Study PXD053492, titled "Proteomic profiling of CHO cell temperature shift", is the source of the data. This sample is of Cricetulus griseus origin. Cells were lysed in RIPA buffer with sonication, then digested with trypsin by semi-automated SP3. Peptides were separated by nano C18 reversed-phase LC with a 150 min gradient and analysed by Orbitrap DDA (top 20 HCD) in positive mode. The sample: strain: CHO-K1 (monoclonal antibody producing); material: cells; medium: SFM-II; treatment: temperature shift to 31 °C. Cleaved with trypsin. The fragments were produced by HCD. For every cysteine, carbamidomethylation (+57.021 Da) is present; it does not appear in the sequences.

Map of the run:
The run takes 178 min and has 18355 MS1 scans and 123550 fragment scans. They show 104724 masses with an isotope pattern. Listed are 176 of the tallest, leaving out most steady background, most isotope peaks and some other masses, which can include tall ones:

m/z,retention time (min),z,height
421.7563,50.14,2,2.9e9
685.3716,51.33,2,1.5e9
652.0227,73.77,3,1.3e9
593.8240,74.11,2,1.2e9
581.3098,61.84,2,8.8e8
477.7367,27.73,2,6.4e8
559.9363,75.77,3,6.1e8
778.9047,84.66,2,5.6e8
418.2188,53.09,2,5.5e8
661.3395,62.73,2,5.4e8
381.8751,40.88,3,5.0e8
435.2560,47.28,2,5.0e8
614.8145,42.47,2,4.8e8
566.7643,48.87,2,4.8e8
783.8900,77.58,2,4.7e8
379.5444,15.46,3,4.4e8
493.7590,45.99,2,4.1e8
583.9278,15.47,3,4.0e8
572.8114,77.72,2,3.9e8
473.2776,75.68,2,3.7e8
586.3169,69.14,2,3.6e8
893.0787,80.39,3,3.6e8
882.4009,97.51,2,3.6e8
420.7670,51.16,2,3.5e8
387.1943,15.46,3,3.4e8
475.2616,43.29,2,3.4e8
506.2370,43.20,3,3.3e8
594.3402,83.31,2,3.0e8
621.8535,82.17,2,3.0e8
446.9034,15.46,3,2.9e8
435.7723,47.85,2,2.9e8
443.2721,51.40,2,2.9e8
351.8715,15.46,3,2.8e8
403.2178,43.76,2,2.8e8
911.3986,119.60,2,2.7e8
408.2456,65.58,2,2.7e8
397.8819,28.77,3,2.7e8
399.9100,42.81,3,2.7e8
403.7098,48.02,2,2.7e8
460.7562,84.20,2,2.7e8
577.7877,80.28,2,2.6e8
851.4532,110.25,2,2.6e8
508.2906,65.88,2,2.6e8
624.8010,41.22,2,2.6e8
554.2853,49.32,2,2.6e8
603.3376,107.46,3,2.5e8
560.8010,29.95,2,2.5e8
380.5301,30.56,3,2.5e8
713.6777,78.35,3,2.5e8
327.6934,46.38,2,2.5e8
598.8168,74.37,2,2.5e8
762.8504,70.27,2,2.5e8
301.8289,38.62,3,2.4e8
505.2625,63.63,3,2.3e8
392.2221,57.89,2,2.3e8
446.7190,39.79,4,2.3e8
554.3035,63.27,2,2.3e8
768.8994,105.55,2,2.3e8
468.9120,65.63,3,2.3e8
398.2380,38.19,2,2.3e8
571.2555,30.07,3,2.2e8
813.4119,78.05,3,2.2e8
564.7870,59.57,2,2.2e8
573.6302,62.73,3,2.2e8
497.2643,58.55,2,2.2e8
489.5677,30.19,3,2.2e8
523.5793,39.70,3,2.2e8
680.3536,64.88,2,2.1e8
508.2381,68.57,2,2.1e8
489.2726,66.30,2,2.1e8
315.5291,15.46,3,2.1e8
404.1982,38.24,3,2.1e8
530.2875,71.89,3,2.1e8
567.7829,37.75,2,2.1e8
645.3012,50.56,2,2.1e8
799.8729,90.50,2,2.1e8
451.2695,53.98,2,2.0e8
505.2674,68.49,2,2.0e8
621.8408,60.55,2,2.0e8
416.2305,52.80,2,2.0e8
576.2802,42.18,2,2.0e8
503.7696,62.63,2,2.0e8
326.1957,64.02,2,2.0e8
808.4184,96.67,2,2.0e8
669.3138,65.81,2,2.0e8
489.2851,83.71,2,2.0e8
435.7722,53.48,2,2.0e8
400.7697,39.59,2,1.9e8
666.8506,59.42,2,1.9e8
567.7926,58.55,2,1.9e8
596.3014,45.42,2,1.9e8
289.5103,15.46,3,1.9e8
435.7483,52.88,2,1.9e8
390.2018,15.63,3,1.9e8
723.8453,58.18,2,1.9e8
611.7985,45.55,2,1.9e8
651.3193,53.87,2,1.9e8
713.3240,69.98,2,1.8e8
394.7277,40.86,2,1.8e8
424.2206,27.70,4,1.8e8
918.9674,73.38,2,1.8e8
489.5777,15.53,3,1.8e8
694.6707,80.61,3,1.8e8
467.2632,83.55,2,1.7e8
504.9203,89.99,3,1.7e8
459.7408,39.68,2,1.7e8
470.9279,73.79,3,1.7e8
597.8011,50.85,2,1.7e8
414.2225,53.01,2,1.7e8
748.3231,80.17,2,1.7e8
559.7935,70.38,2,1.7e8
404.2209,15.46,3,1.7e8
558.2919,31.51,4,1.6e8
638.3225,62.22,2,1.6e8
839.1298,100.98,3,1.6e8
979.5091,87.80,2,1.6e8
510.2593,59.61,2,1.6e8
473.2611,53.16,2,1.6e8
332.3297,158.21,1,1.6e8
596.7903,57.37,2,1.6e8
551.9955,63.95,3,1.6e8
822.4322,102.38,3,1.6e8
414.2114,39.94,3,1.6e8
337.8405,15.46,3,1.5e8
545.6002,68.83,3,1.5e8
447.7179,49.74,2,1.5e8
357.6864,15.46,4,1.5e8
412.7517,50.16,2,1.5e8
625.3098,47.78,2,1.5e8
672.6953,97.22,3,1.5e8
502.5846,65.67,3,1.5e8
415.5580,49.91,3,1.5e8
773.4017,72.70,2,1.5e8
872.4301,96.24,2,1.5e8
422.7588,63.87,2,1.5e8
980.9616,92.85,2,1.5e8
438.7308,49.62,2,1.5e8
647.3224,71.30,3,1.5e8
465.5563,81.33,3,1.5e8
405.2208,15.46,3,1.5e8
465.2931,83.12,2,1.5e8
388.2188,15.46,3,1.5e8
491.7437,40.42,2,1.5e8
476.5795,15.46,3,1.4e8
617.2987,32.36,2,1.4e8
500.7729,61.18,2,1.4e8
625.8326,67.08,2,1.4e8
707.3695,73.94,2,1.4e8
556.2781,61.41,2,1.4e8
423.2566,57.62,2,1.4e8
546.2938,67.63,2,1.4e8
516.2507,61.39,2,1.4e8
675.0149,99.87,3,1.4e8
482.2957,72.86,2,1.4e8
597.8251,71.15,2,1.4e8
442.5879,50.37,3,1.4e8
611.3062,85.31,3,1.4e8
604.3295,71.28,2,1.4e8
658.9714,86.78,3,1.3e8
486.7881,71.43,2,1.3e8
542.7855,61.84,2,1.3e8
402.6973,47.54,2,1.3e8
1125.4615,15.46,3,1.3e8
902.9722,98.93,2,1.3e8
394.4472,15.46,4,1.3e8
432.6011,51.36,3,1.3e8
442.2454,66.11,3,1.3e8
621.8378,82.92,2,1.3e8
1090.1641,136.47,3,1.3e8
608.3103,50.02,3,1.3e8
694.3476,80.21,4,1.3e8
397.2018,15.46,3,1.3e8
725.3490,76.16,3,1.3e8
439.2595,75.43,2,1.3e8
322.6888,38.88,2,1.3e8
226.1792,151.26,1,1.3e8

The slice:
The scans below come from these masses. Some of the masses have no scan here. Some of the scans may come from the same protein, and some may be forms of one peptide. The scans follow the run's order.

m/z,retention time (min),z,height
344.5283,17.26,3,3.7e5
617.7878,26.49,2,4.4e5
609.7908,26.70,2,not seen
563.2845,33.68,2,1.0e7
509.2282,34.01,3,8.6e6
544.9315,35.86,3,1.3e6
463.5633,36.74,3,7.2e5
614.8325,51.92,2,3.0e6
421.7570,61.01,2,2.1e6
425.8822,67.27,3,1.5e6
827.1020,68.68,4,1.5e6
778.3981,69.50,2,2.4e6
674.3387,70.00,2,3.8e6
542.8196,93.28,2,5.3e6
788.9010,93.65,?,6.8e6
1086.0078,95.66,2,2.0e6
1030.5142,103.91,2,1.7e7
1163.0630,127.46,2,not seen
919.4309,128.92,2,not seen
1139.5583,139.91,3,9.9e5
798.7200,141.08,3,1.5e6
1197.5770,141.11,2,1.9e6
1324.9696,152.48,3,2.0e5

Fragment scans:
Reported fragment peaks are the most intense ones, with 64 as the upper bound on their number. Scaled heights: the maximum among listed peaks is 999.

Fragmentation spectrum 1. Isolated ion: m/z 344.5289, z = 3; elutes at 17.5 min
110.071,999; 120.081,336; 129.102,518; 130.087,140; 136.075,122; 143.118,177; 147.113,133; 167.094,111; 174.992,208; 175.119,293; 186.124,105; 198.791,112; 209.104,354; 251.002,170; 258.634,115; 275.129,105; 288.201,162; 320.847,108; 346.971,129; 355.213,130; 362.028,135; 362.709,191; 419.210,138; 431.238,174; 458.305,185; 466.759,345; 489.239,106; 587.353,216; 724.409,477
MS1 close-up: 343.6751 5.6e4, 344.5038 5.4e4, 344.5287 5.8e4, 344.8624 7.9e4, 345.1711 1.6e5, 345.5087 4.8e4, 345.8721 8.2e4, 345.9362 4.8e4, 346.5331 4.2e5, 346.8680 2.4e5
Call: VAHHEGLIR
Confidence in the match: near certain
Also possible: n/a
Fragment ions: 175.12 is y1 | 288.20 is y2 | 458.31 is y4 | 587.35 is y5 | 724.41 is y6 | 362.71 is y6²⁺ | 431.24 is y7²⁺ | 466.76 is y8²⁺ | 143.12 is a2 | 209.10 is int(AH) | 110.07 is immonium H

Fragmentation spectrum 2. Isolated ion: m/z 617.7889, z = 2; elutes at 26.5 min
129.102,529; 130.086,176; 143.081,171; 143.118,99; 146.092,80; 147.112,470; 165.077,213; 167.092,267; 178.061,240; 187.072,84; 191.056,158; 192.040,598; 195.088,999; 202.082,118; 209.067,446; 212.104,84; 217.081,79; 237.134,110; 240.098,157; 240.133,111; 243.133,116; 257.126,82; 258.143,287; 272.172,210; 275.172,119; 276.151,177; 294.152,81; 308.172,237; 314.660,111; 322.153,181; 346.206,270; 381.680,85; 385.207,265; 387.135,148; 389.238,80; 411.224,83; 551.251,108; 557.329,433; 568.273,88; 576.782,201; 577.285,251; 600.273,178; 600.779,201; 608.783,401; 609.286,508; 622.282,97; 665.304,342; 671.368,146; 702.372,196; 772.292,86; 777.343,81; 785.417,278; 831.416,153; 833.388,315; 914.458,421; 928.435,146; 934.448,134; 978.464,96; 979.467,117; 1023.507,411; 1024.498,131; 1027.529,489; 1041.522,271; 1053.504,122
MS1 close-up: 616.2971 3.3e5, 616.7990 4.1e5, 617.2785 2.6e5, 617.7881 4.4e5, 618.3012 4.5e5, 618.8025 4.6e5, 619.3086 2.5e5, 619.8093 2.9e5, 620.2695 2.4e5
Call: QQM[Oxidation]EEQVAQK
Confidence in the match: near certain
Also possible: n/a
Fragment ions: 147.11 is y1 | 275.17 is y2 | 346.21 is y3 | 702.37 is y6 | 831.42 is y7 | 978.46 is y8 | 257.13 is b2 | 129.10 is y1-H2O | 130.09 is y1-NH3 | 258.14 is y2-NH3 | 914.46 is y8-CH4SO | 240.10 is b2-NH3 | 387.14 is b3-NH3 | 772.29 is b6-H2O | 608.78 is precursor-H2O²⁺ | 609.29 is precursor-NH3²⁺ | 979.47 is y8 iso1

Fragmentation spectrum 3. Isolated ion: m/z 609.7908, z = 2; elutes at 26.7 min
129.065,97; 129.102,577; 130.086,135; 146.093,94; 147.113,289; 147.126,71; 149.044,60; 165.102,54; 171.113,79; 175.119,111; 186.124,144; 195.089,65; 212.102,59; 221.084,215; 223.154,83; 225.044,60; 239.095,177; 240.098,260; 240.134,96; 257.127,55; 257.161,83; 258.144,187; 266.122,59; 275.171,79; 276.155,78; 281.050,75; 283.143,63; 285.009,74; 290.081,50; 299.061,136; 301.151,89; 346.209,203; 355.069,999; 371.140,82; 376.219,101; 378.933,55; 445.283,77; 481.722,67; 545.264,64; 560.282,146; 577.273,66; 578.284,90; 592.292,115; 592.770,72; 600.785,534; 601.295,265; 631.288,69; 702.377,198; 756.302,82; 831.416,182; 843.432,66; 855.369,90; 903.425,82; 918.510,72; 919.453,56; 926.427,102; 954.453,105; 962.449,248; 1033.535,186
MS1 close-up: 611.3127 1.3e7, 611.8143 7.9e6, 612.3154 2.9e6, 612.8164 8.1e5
Compared with scan 2, this peptide measures about 16.00 Da lighter. The peaks in common include scan 2's b2, y1, y2, y3, y6 and y7. Shifted by that mass: scan 2's y8 to 962.45.
Call: QQMEEQVAQK
Confidence in the match: near certain
Also possible: n/a
Fragment ions: 147.11 is y1 | 275.17 is y2 | 346.21 is y3 | 445.28 is y4 | 702.38 is y6 | 831.42 is y7 | 962.45 is y8 | 257.13 is b2 | 129.10 is y1-H2O | 130.09 is y1-NH3 | 257.16 is y2-H2O | 258.14 is y2-NH3 | 240.10 is b2-NH3 | 371.14 is b3-NH3 | 756.30 is b6-H2O | 855.37 is b7-H2O | 600.79 is precursor-H2O²⁺

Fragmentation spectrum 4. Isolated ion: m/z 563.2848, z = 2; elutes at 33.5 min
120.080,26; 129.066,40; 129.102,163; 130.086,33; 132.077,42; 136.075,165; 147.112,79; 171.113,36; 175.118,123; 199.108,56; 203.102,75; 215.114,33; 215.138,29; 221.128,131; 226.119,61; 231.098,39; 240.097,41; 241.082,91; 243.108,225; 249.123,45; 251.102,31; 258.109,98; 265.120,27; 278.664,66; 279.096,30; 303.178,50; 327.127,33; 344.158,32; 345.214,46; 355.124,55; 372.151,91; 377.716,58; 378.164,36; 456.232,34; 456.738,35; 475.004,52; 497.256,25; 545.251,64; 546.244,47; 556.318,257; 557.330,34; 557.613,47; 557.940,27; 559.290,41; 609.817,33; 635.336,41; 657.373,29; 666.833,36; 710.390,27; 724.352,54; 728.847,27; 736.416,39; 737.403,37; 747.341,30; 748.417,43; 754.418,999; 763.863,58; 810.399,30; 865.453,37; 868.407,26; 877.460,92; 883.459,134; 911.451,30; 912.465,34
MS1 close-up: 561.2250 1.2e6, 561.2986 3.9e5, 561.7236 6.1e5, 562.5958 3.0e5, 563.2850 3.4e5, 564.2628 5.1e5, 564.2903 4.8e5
Call: TFEISASDKK
Confidence in the match: toss-up
Also possible: n/a
Fragment ions: 147.11 is y1 | 635.34 is y6 | 748.42 is y7 | 877.46 is y8 | 249.12 is b2 | 378.16 is b3 | 129.10 is y1-H2O | 130.09 is y1-NH3 | 221.13 is a2 | 120.08 is immonium F

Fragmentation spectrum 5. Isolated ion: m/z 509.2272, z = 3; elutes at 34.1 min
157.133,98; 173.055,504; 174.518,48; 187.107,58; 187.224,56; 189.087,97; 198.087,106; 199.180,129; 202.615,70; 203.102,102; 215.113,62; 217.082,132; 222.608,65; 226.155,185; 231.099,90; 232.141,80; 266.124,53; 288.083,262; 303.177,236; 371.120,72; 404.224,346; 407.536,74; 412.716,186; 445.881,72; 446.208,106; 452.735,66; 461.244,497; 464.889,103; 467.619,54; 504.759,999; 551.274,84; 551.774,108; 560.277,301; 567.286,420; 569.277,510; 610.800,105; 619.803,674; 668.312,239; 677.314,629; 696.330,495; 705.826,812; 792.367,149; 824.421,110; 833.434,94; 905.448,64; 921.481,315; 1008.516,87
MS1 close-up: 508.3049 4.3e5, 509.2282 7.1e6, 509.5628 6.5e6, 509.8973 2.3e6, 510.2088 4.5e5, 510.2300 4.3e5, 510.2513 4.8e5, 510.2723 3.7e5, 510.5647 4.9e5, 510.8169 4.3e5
Call: no reliable match

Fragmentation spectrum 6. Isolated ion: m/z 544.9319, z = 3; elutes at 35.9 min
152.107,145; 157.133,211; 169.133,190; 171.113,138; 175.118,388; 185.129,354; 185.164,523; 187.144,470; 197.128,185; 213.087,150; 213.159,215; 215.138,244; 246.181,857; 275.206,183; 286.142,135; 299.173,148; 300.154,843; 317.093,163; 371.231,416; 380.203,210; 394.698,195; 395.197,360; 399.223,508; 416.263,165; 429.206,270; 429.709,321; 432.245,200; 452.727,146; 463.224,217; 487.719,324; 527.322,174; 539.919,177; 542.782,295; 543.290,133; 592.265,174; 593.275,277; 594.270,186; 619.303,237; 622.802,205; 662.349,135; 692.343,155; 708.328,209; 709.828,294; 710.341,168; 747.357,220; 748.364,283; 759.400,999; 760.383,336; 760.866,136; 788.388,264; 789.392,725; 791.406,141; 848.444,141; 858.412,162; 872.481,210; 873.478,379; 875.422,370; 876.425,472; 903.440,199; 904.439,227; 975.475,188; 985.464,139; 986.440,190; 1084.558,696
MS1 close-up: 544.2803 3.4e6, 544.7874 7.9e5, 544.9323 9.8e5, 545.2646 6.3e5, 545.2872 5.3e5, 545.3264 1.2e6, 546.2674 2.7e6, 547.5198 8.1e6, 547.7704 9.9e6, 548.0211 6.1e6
Call: LTSSCPDLPSQGDKK
Confidence in the match: near certain
Also possible: n/a
Fragment ions: 275.21 is y2 | 662.35 is y6 | 759.40 is y7 | 380.20 is y7²⁺ | 872.48 is y8 | 1084.56 is y10 | 542.78 is y10²⁺ | 622.80 is y11²⁺ | 709.83 is y13²⁺ | 215.14 is b2 | 197.13 is b2-H2O | 187.14 is a2 | 429.21 is int(QGDK)
Likely also present: IANPVEGSSGR, 2+, precursor 543.78. Ions: 175.12 is y1 | 185.13 is b2 | 299.17 is b3 | 463.22 is y5 | 592.27 is y6 | 788.39 is y8

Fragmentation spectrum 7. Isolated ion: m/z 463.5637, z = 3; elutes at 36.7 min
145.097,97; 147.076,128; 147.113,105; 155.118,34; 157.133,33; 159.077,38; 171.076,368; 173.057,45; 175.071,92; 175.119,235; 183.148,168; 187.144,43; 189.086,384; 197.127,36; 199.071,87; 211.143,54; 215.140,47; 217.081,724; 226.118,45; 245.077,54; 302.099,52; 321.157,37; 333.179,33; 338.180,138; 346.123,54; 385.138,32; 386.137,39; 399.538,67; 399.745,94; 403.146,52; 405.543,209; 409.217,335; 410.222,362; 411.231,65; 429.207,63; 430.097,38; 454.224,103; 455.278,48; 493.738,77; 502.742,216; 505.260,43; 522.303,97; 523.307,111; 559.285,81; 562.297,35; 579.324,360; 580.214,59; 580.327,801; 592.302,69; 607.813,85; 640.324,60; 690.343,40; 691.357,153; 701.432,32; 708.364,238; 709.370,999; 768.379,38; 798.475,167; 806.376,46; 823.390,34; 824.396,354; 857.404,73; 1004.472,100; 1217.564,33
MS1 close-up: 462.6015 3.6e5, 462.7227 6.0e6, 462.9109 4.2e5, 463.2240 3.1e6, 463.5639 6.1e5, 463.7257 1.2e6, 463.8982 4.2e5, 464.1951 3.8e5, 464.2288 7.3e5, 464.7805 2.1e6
Call: SSPLFSQHTAADK
Confidence in the match: very likely
Also possible: n/a
Fragment ions: 147.11 is y1 | 333.18 is y3 | 505.26 is y5 | 857.40 is y8 | 429.21 is y8²⁺ | 1004.47 is y9 | 502.74 is y9²⁺ | 559.29 is y10²⁺ | 607.81 is y11²⁺ | 405.54 is y11³⁺ | 175.07 is b2 | 493.74 is y9-H2O²⁺ | 147.08 is a2
Likely also present: TDEGIAYR, 2+, precursor 462.72. Ions: 175.12 is y1 | 217.08 is b2 | 338.18 is y2 | 346.12 is b3 | 403.15 is b4 | 409.22 is y3 | 522.30 is y4 | 579.32 is y5 | 708.36 is y6 | 823.39 is y7

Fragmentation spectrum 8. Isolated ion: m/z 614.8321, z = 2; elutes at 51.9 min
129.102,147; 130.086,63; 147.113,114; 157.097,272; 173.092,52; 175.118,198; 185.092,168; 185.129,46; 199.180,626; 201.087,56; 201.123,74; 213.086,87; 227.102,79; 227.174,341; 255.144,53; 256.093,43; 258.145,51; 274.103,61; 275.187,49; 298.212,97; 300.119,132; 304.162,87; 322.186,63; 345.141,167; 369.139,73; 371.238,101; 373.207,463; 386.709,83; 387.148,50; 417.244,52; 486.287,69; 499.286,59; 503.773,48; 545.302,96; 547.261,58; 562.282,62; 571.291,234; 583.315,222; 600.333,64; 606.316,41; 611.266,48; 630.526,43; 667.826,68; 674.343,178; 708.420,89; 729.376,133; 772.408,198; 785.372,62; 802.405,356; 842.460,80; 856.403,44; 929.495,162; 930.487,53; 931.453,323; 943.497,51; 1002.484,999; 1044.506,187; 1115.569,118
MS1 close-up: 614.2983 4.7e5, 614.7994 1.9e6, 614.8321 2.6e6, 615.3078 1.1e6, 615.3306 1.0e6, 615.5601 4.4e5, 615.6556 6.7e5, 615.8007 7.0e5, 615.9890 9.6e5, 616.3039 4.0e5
Call: LLAEQEQLER
Confidence in the match: very likely
Also possible: n/a
Fragment ions: 175.12 is y1 | 304.16 is y2 | 417.24 is y3 | 545.30 is y4 | 674.34 is y5 | 802.41 is y6 | 931.45 is y7 | 1002.48 is y8 | 1115.57 is y9 | 227.17 is b2 | 298.21 is b3 | 785.37 is y6-NH3 | 199.18 is a2 | 606.32 is precursor-NH3²⁺ | 173.09 is int(AE-CO) | 185.13 is int(LA) | 201.09 is int(AE) | 369.14 is int(EQE-H2O) | 387.15 is int(EQE)

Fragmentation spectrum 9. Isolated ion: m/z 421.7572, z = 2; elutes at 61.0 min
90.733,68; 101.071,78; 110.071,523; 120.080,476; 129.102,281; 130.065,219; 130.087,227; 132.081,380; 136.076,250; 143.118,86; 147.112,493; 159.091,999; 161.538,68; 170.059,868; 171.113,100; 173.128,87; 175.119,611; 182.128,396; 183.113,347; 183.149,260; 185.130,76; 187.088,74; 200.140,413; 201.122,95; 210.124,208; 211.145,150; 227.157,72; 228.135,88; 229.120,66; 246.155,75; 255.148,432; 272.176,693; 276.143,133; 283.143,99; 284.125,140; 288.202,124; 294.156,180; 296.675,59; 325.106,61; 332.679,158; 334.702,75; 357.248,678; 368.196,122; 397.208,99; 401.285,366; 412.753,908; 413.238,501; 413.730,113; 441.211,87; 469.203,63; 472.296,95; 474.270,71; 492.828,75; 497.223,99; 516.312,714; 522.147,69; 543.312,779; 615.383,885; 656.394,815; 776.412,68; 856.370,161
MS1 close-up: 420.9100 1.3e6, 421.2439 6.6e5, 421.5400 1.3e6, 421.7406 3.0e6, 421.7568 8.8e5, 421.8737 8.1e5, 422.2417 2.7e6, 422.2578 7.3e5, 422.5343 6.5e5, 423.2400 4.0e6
Call: unknown

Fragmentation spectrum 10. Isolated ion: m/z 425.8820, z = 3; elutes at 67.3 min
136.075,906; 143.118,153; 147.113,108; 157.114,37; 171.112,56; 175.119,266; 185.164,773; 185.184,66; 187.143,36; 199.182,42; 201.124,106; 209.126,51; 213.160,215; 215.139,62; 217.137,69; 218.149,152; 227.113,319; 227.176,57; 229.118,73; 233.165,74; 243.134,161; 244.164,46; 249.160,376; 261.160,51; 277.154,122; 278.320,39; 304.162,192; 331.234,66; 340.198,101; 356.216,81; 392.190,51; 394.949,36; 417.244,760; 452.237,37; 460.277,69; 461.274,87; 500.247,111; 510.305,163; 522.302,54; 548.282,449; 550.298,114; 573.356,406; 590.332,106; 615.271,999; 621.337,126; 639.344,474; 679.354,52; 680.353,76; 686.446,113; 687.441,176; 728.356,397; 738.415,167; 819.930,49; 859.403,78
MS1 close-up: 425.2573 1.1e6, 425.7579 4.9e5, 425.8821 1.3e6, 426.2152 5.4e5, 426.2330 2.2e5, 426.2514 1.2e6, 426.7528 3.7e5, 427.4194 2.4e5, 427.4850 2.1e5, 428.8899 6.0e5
Call: DRVEDLMLER
Confidence in the match: near certain
Also possible: n/a
Fragment ions: 175.12 is y1 | 304.16 is y2 | 417.24 is y3 | 209.13 is y3²⁺ | 548.28 is y4 | 500.25 is b4 | 615.27 is b5 | 728.36 is b6 | 859.40 is b7

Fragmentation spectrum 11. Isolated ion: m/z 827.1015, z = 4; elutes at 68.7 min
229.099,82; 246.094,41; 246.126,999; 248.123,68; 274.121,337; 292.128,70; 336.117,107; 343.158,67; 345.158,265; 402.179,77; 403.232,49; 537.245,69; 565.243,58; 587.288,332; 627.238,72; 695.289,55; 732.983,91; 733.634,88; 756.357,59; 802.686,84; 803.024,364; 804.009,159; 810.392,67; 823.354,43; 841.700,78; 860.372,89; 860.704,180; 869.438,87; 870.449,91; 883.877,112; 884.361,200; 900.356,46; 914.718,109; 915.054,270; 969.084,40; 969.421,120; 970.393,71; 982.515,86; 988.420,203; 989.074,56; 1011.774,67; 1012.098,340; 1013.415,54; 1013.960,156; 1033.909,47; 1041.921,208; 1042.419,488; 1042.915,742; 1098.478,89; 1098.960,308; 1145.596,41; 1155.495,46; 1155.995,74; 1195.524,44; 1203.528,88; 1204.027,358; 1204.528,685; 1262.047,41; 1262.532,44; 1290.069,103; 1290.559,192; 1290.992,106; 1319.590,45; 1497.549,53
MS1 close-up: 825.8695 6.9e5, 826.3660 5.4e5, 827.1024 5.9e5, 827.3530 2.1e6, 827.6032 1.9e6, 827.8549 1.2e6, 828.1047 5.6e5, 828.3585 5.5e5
Call: CLAGYYGDPIIGSGDHCRPCPCPDGPNSGR
Confidence in the match: very likely
Also possible: n/a
Fragment ions: 587.29 is y6 | 883.88 is y15²⁺ | 1013.42 is y18²⁺ | 1041.92 is y19²⁺ | 1203.53 is y22²⁺ | 802.69 is y22³⁺ | 274.12 is b2 | 345.16 is b3 | 402.18 is b4 | 565.24 is b5 | 900.36 is b8 | 988.42 is b18-NH3²⁺ | 246.13 is a2 | 537.25 is a5 | 292.13 is int(AGY) | 336.12 is int(YGD) | 1042.42 is y19²⁺ iso1 | 1042.92 is y19²⁺ iso2

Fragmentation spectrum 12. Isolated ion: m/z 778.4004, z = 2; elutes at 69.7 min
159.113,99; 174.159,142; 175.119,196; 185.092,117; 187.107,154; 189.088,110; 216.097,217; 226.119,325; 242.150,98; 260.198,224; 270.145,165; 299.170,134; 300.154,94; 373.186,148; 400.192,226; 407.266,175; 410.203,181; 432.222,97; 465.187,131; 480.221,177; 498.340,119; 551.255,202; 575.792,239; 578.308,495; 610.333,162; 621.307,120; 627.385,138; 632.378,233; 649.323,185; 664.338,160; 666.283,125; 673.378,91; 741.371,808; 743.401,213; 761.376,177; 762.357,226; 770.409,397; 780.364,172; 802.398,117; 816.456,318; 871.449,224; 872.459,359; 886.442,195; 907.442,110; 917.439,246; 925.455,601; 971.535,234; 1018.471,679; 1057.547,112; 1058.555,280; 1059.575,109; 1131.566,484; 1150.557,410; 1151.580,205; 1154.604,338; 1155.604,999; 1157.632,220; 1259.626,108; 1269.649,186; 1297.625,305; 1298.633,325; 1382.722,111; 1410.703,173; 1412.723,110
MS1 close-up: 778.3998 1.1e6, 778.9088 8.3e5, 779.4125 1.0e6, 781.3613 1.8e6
Call: VSTNPSVEDEPLLR
Confidence in the match: very likely
Also possible: n/a
Fragment ions: 175.12 is y1 | 498.34 is y4 | 627.39 is y5 | 871.45 is y7 | 1057.55 is y9 | 1154.60 is y10 | 187.11 is b2 | 270.15 is b3-H2O | 159.11 is a2
Likely also present: NREPLMPSPQFIK, 2+, precursor 778.91. Ions: 260.20 is y2 | 400.19 is b3 | 407.27 is y3 | 610.33 is b5 | 632.38 is y5 | 741.37 is b6 | 816.46 is y7 | 925.46 is b8 | 1157.63 is y10

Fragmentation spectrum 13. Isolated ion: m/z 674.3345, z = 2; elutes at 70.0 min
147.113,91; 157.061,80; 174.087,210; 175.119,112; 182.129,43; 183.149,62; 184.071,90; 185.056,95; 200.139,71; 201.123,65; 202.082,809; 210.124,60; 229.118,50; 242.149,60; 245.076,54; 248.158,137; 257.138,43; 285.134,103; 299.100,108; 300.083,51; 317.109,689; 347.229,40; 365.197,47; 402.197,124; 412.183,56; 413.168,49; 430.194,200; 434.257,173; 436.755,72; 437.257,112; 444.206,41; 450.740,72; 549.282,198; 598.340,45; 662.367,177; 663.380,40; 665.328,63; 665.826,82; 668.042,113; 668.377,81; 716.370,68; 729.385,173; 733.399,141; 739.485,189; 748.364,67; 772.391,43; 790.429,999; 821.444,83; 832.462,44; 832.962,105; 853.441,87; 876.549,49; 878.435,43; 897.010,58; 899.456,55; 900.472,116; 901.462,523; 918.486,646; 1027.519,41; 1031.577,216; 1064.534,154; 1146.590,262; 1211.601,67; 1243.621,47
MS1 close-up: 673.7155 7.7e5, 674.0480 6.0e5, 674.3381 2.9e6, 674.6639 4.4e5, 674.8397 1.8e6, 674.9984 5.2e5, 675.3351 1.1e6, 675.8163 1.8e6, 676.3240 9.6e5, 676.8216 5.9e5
Call: NSDIQGALDSVTK
Confidence in the match: very likely
Also possible: n/a
Fragment ions: 147.11 is y1 | 248.16 is y2 | 347.23 is y3 | 434.26 is y4 | 549.28 is y5 | 662.37 is y6 | 733.40 is y7 | 790.43 is y8 | 918.49 is y9 | 1031.58 is y10 | 1146.59 is y11 | 202.08 is b2 | 317.11 is b3 | 430.19 is b4 | 716.37 is y7-NH3 | 900.47 is y9-H2O | 901.46 is y9-NH3 | 450.74 is y9-H2O²⁺ | 184.07 is b2-H2O | 185.06 is b2-NH3 | 299.10 is b3-H2O | 300.08 is b3-NH3 | 412.18 is b4-H2O | 413.17 is b4-NH3 | 174.09 is a2 | 402.20 is a4 | 665.33 is precursor-H2O²⁺ | 665.83 is precursor-NH3²⁺ | 201.12 is int(VT) | 229.12 is int(DI) | 242.15 is int(IQ) | 444.21 is int(SDIQ)

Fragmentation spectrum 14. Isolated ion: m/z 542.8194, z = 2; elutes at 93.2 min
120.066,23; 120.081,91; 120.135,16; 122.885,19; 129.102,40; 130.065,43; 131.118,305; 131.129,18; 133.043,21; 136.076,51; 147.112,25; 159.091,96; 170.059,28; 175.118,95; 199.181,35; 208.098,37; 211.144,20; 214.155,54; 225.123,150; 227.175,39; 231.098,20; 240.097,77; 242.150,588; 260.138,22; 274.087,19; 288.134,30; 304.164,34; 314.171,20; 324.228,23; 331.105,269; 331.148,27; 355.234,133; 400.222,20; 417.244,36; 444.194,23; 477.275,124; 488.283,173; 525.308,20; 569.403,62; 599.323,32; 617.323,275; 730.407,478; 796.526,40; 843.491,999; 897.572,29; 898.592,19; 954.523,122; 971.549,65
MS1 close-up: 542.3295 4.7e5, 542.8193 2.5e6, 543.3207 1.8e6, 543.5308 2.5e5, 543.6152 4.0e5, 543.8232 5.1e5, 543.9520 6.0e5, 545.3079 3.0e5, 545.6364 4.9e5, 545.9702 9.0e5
Call: LQLLEALER
Confidence in the match: near certain
Also possible: n/a
Fragment ions: 175.12 is y1 | 304.16 is y2 | 417.24 is y3 | 488.28 is y4 | 617.32 is y5 | 730.41 is y6 | 843.49 is y7 | 971.55 is y8 | 242.15 is b2 | 355.23 is b3 | 400.22 is y3-NH3 | 954.52 is y8-NH3 | 477.28 is y8-H2O²⁺ | 225.12 is b2-NH3 | 214.16 is a2 | 199.18 is int(LL-CO) | 227.18 is int(LL) | 314.17 is int(LEA)

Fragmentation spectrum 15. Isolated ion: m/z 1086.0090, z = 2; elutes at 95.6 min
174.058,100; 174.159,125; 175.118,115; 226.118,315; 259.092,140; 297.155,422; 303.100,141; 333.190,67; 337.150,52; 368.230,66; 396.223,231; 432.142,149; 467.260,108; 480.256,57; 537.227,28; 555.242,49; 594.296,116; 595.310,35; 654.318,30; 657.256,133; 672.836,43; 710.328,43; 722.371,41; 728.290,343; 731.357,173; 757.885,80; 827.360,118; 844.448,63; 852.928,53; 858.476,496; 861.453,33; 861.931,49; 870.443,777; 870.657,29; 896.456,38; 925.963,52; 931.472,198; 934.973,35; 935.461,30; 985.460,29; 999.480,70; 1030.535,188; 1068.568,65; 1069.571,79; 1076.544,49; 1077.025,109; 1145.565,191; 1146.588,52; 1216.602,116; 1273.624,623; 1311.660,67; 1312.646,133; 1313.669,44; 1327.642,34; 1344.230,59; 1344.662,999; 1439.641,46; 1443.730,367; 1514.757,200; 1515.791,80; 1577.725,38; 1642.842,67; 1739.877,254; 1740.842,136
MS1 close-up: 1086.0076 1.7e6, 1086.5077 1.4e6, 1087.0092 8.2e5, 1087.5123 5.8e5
Call: [Acetyl]-MEEPQAVAGADVSLHNFSAR
Confidence in the match: near certain
Also possible: n/a
Fragment ions: 175.12 is y1 | 333.19 is y3 | 480.26 is y4 | 594.30 is y5 | 731.36 is y6 | 844.45 is y7 | 931.47 is y8 | 1030.54 is y9 | 1145.57 is y10 | 1216.60 is y11 | 1273.62 is y12 | 1344.66 is y13 | 672.84 is y13²⁺ | 1443.73 is y14 | 722.37 is y14²⁺ | 1514.76 is y15 | 757.89 is y15²⁺ | 1642.84 is y16 | 1739.88 is y17 | 870.44 is y17²⁺ | 934.97 is y18²⁺ | 999.48 is y19²⁺ | 174.06 is b1 | 303.10 is b2 | 432.14 is b3 | 657.26 is b5 | 728.29 is b6 | 827.36 is b7 | 1577.73 is b15 | 1327.64 is y13-NH3 | 861.93 is y17-NH3²⁺ | 925.96 is y18-H2O²⁺ | 226.12 is int(PQ) | 259.09 is int(EE) | 297.16 is int(PQA) | 396.22 is int(PQAV) | 467.26 is int(PQAVA)

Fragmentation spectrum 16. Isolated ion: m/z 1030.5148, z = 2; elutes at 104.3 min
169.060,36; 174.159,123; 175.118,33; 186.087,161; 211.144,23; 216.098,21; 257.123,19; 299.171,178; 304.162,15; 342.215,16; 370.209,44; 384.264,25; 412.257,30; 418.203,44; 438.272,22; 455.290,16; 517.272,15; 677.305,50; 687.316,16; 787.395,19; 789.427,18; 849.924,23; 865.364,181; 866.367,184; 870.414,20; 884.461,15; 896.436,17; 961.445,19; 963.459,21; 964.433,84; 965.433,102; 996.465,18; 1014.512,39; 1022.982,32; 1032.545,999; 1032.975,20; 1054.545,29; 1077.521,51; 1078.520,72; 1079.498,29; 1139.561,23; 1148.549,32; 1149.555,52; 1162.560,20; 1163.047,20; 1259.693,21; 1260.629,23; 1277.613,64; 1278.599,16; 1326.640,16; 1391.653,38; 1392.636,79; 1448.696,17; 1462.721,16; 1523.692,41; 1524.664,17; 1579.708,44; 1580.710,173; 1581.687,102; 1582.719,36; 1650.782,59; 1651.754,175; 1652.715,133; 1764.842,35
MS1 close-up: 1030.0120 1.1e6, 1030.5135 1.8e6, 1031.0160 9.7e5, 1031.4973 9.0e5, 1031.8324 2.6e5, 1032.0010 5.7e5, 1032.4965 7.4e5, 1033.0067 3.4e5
Call: not identified

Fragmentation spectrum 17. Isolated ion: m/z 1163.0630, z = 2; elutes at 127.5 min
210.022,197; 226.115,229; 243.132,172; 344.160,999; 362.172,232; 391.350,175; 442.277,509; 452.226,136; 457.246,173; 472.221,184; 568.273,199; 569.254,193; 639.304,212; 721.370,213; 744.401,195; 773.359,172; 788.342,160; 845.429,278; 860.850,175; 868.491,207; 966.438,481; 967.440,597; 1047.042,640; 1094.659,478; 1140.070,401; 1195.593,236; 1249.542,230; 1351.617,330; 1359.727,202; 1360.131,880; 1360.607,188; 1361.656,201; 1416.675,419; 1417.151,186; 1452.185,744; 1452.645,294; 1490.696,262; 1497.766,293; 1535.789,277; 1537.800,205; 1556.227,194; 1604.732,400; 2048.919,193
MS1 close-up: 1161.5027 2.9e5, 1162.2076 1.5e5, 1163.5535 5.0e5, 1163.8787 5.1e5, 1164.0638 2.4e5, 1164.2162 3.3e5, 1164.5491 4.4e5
Call: LELPQYTASGSDVENPYTLID
Confidence in the match: likely
Also possible: n/a
Fragment ions: 721.37 is y6 | 243.13 is b2 | 744.40 is b6 | 845.43 is b7 | 1361.66 is b13 | 1490.70 is b14 | 1604.73 is b15

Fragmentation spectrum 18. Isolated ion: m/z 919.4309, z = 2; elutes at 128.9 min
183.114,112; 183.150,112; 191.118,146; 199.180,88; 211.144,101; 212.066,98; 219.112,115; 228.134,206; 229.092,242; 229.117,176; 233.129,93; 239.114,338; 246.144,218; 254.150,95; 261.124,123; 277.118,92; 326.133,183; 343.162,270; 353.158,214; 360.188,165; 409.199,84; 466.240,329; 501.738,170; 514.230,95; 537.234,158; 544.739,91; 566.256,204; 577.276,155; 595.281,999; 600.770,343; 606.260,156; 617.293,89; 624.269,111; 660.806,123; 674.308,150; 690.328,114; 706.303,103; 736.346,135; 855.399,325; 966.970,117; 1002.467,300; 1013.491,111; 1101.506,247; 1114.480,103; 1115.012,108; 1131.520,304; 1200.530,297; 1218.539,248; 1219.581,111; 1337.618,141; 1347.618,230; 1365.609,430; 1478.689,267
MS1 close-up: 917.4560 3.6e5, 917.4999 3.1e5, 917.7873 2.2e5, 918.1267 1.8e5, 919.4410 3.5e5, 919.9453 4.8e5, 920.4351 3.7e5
Call: THNLEPYFESFINNL
Confidence in the match: very likely
Also possible: n/a
Fragment ions: 246.14 is y2 | 360.19 is y3 | 239.11 is b2 | 353.16 is b3 | 466.24 is b4 | 595.28 is b5 | 855.40 is b7 | 1002.47 is b8 | 501.74 is b8²⁺ | 1131.52 is b9 | 566.26 is b9²⁺ | 1218.54 is b10 | 1365.61 is b11 | 1478.69 is b12 | 228.13 is y2-H2O | 229.12 is y2-NH3 | 343.16 is y3-NH3 | 577.28 is b5-H2O | 1114.48 is b9-NH3 | 1200.53 is b10-H2O | 600.77 is b10-H2O²⁺ | 674.31 is b11-H2O²⁺ | 1337.62 is a11 | 229.09 is int(NN) | 233.13 is int(PY-CO) | 261.12 is int(PY) | 277.12 is int(FE) | 537.23 is int(EPYF) | 624.27 is int(PYFES)

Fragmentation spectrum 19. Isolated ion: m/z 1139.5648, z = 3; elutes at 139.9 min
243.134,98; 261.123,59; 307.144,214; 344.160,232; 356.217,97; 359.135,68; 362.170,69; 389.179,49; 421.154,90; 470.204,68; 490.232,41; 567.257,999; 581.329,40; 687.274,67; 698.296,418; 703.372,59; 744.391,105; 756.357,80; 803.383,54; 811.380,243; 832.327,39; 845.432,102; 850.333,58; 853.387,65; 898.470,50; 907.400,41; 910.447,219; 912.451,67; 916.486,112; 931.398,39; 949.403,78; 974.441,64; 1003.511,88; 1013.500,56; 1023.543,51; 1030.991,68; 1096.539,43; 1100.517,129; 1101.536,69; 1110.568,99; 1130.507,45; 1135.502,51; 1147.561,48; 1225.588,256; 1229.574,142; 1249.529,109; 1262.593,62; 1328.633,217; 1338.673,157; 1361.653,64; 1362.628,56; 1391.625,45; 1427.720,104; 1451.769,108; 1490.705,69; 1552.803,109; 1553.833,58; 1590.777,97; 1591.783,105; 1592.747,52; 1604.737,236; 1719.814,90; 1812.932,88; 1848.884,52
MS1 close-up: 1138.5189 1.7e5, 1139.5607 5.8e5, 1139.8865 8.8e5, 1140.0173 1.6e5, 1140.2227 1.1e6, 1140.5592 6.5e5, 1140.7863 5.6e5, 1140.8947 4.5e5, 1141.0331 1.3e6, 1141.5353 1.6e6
Call: LELPQYTASGSDVENPYTLIDSLVLMPYCK
Confidence in the match: very likely
Also possible: n/a
Fragment ions: 307.14 is y2 | 470.20 is y3 | 567.26 is y4 | 698.30 is y5 | 811.38 is y6 | 910.45 is y7 | 1023.54 is y8 | 1110.57 is y9 | 1225.59 is y10 | 1338.67 is y11 | 1451.77 is y12 | 1552.80 is y13 | 1812.93 is y15 | 243.13 is b2 | 356.22 is b3 | 581.33 is b5 | 744.39 is b6 | 845.43 is b7 | 916.49 is b8 | 1003.51 is b9 | 1147.56 is b11 | 1262.59 is b12 | 1361.65 is b13 | 1490.71 is b14 | 1604.74 is b15 | 1328.63 is y24-NH3²⁺ | 898.47 is b8-H2O | 261.12 is int(PY) | 344.16 is int(PYT-H2O) | 362.17 is int(PYT) | 389.18 is int(PQY) | 421.15 is int(PYC) | 490.23 is int(PQYT)

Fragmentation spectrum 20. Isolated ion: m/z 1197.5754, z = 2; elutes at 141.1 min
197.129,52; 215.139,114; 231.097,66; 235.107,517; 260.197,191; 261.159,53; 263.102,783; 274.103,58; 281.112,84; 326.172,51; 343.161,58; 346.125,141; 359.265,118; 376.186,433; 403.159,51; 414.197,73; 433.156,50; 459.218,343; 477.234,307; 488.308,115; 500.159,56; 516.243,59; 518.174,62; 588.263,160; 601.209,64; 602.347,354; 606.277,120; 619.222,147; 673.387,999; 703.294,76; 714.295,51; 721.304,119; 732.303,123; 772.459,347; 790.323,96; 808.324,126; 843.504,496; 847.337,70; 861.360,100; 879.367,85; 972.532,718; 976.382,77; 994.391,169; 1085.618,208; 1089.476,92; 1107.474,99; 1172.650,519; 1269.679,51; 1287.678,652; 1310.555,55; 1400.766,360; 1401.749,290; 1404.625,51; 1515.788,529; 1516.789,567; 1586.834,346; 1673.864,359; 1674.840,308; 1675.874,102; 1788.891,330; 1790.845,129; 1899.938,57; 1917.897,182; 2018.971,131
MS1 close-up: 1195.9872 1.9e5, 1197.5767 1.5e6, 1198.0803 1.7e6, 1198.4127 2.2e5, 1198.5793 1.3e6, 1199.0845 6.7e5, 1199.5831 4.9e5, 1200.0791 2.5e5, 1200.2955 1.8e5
Call: DFLTEDSADLDSIEAVANEVLK
Confidence in the match: near certain
Also possible: n/a
Fragment ions: 260.20 is y2 | 359.27 is y3 | 488.31 is y4 | 602.35 is y5 | 673.39 is y6 | 772.46 is y7 | 972.53 is y9 | 1085.62 is y10 | 1172.65 is y11 | 1287.68 is y12 | 1400.77 is y13 | 1515.79 is y14 | 1586.83 is y15 | 1673.86 is y16 | 1788.89 is y17 | 2018.97 is y19 | 263.10 is b2 | 376.19 is b3 | 477.23 is b4 | 606.28 is b5 | 721.30 is b6 | 879.37 is b8 | 994.39 is b9 | 1107.47 is b10 | 459.22 is b4-H2O | 588.26 is b5-H2O | 703.29 is b6-H2O | 790.32 is b7-H2O | 861.36 is b8-H2O | 976.38 is b9-H2O | 1089.48 is b10-H2O | 1404.63 is b13-H2O | 235.11 is a2 | 197.13 is int(LT-H2O) | 215.14 is int(LT) | 231.10 is int(TE) | 261.16 is int(FL) | 274.10 is int(DSA) | 343.16 is int(NEV) | 346.13 is int(TED) | 414.20 is int(VANE) | 433.16 is int(TEDS) | 1516.79 is y14 iso1

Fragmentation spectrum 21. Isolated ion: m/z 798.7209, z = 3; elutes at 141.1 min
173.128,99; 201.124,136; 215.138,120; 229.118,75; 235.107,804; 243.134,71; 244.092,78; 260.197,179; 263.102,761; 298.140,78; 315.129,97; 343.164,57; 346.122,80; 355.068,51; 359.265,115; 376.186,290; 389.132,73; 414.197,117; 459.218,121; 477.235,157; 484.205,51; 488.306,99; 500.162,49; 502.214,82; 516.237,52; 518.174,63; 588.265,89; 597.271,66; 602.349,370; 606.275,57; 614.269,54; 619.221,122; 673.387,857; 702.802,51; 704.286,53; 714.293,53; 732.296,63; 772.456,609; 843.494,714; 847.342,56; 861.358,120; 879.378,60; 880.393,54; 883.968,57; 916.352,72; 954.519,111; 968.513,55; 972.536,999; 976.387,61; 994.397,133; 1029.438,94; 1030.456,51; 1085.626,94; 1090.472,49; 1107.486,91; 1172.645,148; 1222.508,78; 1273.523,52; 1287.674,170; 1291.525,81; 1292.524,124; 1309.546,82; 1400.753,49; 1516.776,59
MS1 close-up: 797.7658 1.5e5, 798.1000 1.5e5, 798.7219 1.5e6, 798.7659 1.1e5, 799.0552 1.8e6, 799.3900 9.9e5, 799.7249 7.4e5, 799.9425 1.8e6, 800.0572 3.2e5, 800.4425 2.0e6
Same neutral mass as scan 20, at another charge and at about the same time. Shared peaks include that scan's y5, y6, y7, y9, y10, y11, y12 and y13.
Call: DFLTEDSADLDSIEAVANEVLK
Confidence in the match: near certain
Also possible: n/a
Fragment ions: 260.20 is y2 | 359.27 is y3 | 488.31 is y4 | 602.35 is y5 | 673.39 is y6 | 772.46 is y7 | 843.49 is y8 | 972.54 is y9 | 1085.63 is y10 | 1172.65 is y11 | 1287.67 is y12 | 1400.75 is y13 | 263.10 is b2 | 376.19 is b3 | 477.24 is b4 | 606.28 is b5 | 879.38 is b8 | 994.40 is b9 | 1107.49 is b10 | 1222.51 is b11 | 1309.55 is b12 | 954.52 is y9-H2O | 459.22 is b4-H2O | 588.27 is b5-H2O | 861.36 is b8-H2O | 976.39 is b9-H2O | 1291.53 is b12-H2O | 235.11 is a2 | 173.13 is int(SI-CO) | 201.12 is int(SI) | 215.14 is int(LT) | 229.12 is int(DL) | 243.13 is int(IE) | 244.09 is int(NE) | 315.13 is int(ANE) | 346.12 is int(TED) | 389.13 is int(DSAD) | 414.20 is int(VANE) | 1292.52 is b12-H2O iso1

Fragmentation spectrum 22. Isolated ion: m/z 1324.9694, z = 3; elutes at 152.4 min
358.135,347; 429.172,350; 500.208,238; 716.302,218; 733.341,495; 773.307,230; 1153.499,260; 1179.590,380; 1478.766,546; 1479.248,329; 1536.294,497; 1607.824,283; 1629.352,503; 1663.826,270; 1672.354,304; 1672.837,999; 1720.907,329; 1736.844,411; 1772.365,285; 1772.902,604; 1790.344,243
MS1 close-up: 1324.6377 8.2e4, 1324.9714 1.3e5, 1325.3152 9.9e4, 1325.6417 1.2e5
Call: DQNAAESWDNLEADLIELSHLVTDFSLLVNSQQEK via the M+1 peak
Confidence in the match: long shot
Also possible: DQNAAESWDN[Deamidated]LEADLIELSHLVTDFSLLVNSQQEK [long shot]
The extra dalton could be deamidation or an isotope peak.
Fragment ions for the first candidate: 733.34 is y6 | 1607.82 is y14 | 1720.91 is y15 | 1736.84 is y30²⁺ | 1772.37 is y31²⁺ | 358.14 is b3 | 429.17 is b4 | 500.21 is b5 | 1663.83 is y29-NH3²⁺

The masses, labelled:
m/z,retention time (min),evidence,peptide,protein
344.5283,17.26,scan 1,VAHHEGLIR,Swap70
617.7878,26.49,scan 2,QQM[Oxidation]EEQVAQK,Swap70
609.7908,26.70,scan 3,QQMEEQVAQK,Swap70
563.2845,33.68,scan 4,TFEISASDKK (only a guess),"Swap70, if the peptide is right"
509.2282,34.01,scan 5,unlabelled,-
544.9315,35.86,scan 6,LTSSCPDLPSQGDKK,Stx17
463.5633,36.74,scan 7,SSPLFSQHTAADK,Tsr1
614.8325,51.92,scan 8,LLAEQEQLER,Swap70
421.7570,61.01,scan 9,unlabelled,-
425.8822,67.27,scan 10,DRVEDLMLER,Laminin subunit beta-1 (A0A061I094)
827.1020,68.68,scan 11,CLAGYYGDPIIGSGDHCRPCPCPDGPNSGR,Laminin subunit beta-1 (A0A061I094)
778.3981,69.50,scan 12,VSTNPSVEDEPLLR,Rrm2
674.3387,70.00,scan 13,NSDIQGALDSVTK,Laminin subunit beta-1 (A0A061I094)
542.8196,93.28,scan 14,LQLLEALER,Laminin subunit beta-1 (A0A061I094)
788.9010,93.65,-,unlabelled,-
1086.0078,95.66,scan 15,[Acetyl]-MEEPQAVAGADVSLHNFSAR,Psmg4
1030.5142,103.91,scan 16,unlabelled,-
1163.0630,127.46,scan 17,LELPQYTASGSDVENPYTLID (uncertain),"Laminin subunit beta-1 (A0A061I094), if the peptide is right"
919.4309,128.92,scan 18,THNLEPYFESFINNL,"KRT1 of Homo sapiens (or a close relative), a contaminant"
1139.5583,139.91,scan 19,LELPQYTASGSDVENPYTLIDSLVLMPYCK,Laminin subunit beta-1 (A0A061I094)
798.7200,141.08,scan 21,DFLTEDSADLDSIEAVANEVLK,Laminin subunit beta-1 (A0A061I094)
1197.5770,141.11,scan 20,DFLTEDSADLDSIEAVANEVLK,Laminin subunit beta-1 (A0A061I094)
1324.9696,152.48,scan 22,DQNAAESWDNLEADLIELSHLVTDFSLLVNSQQEK via the M+1 peak (only a guess),"Stx17, if the peptide is right"

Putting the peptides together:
- Scans 1, 2, 3 and 8: 3 peptides of Switch-associated protein 70 (Swap70, G3I801). These scans cover residues 330-339, 399-408 and 538-546 of its 585 residues. Scan 4 may belong here too.
- Scans 10, 11, 13, 14, 19, 20 and 21: 6 peptides of Laminin subunit beta-1 (H671_5g13632, A0A061I094). These scans cover residues 756-785, 972-1001, 1385-1397, 1428-1437, 1583-1604 and 1811-1819 of its 1860 residues. Scan 17 may belong here too.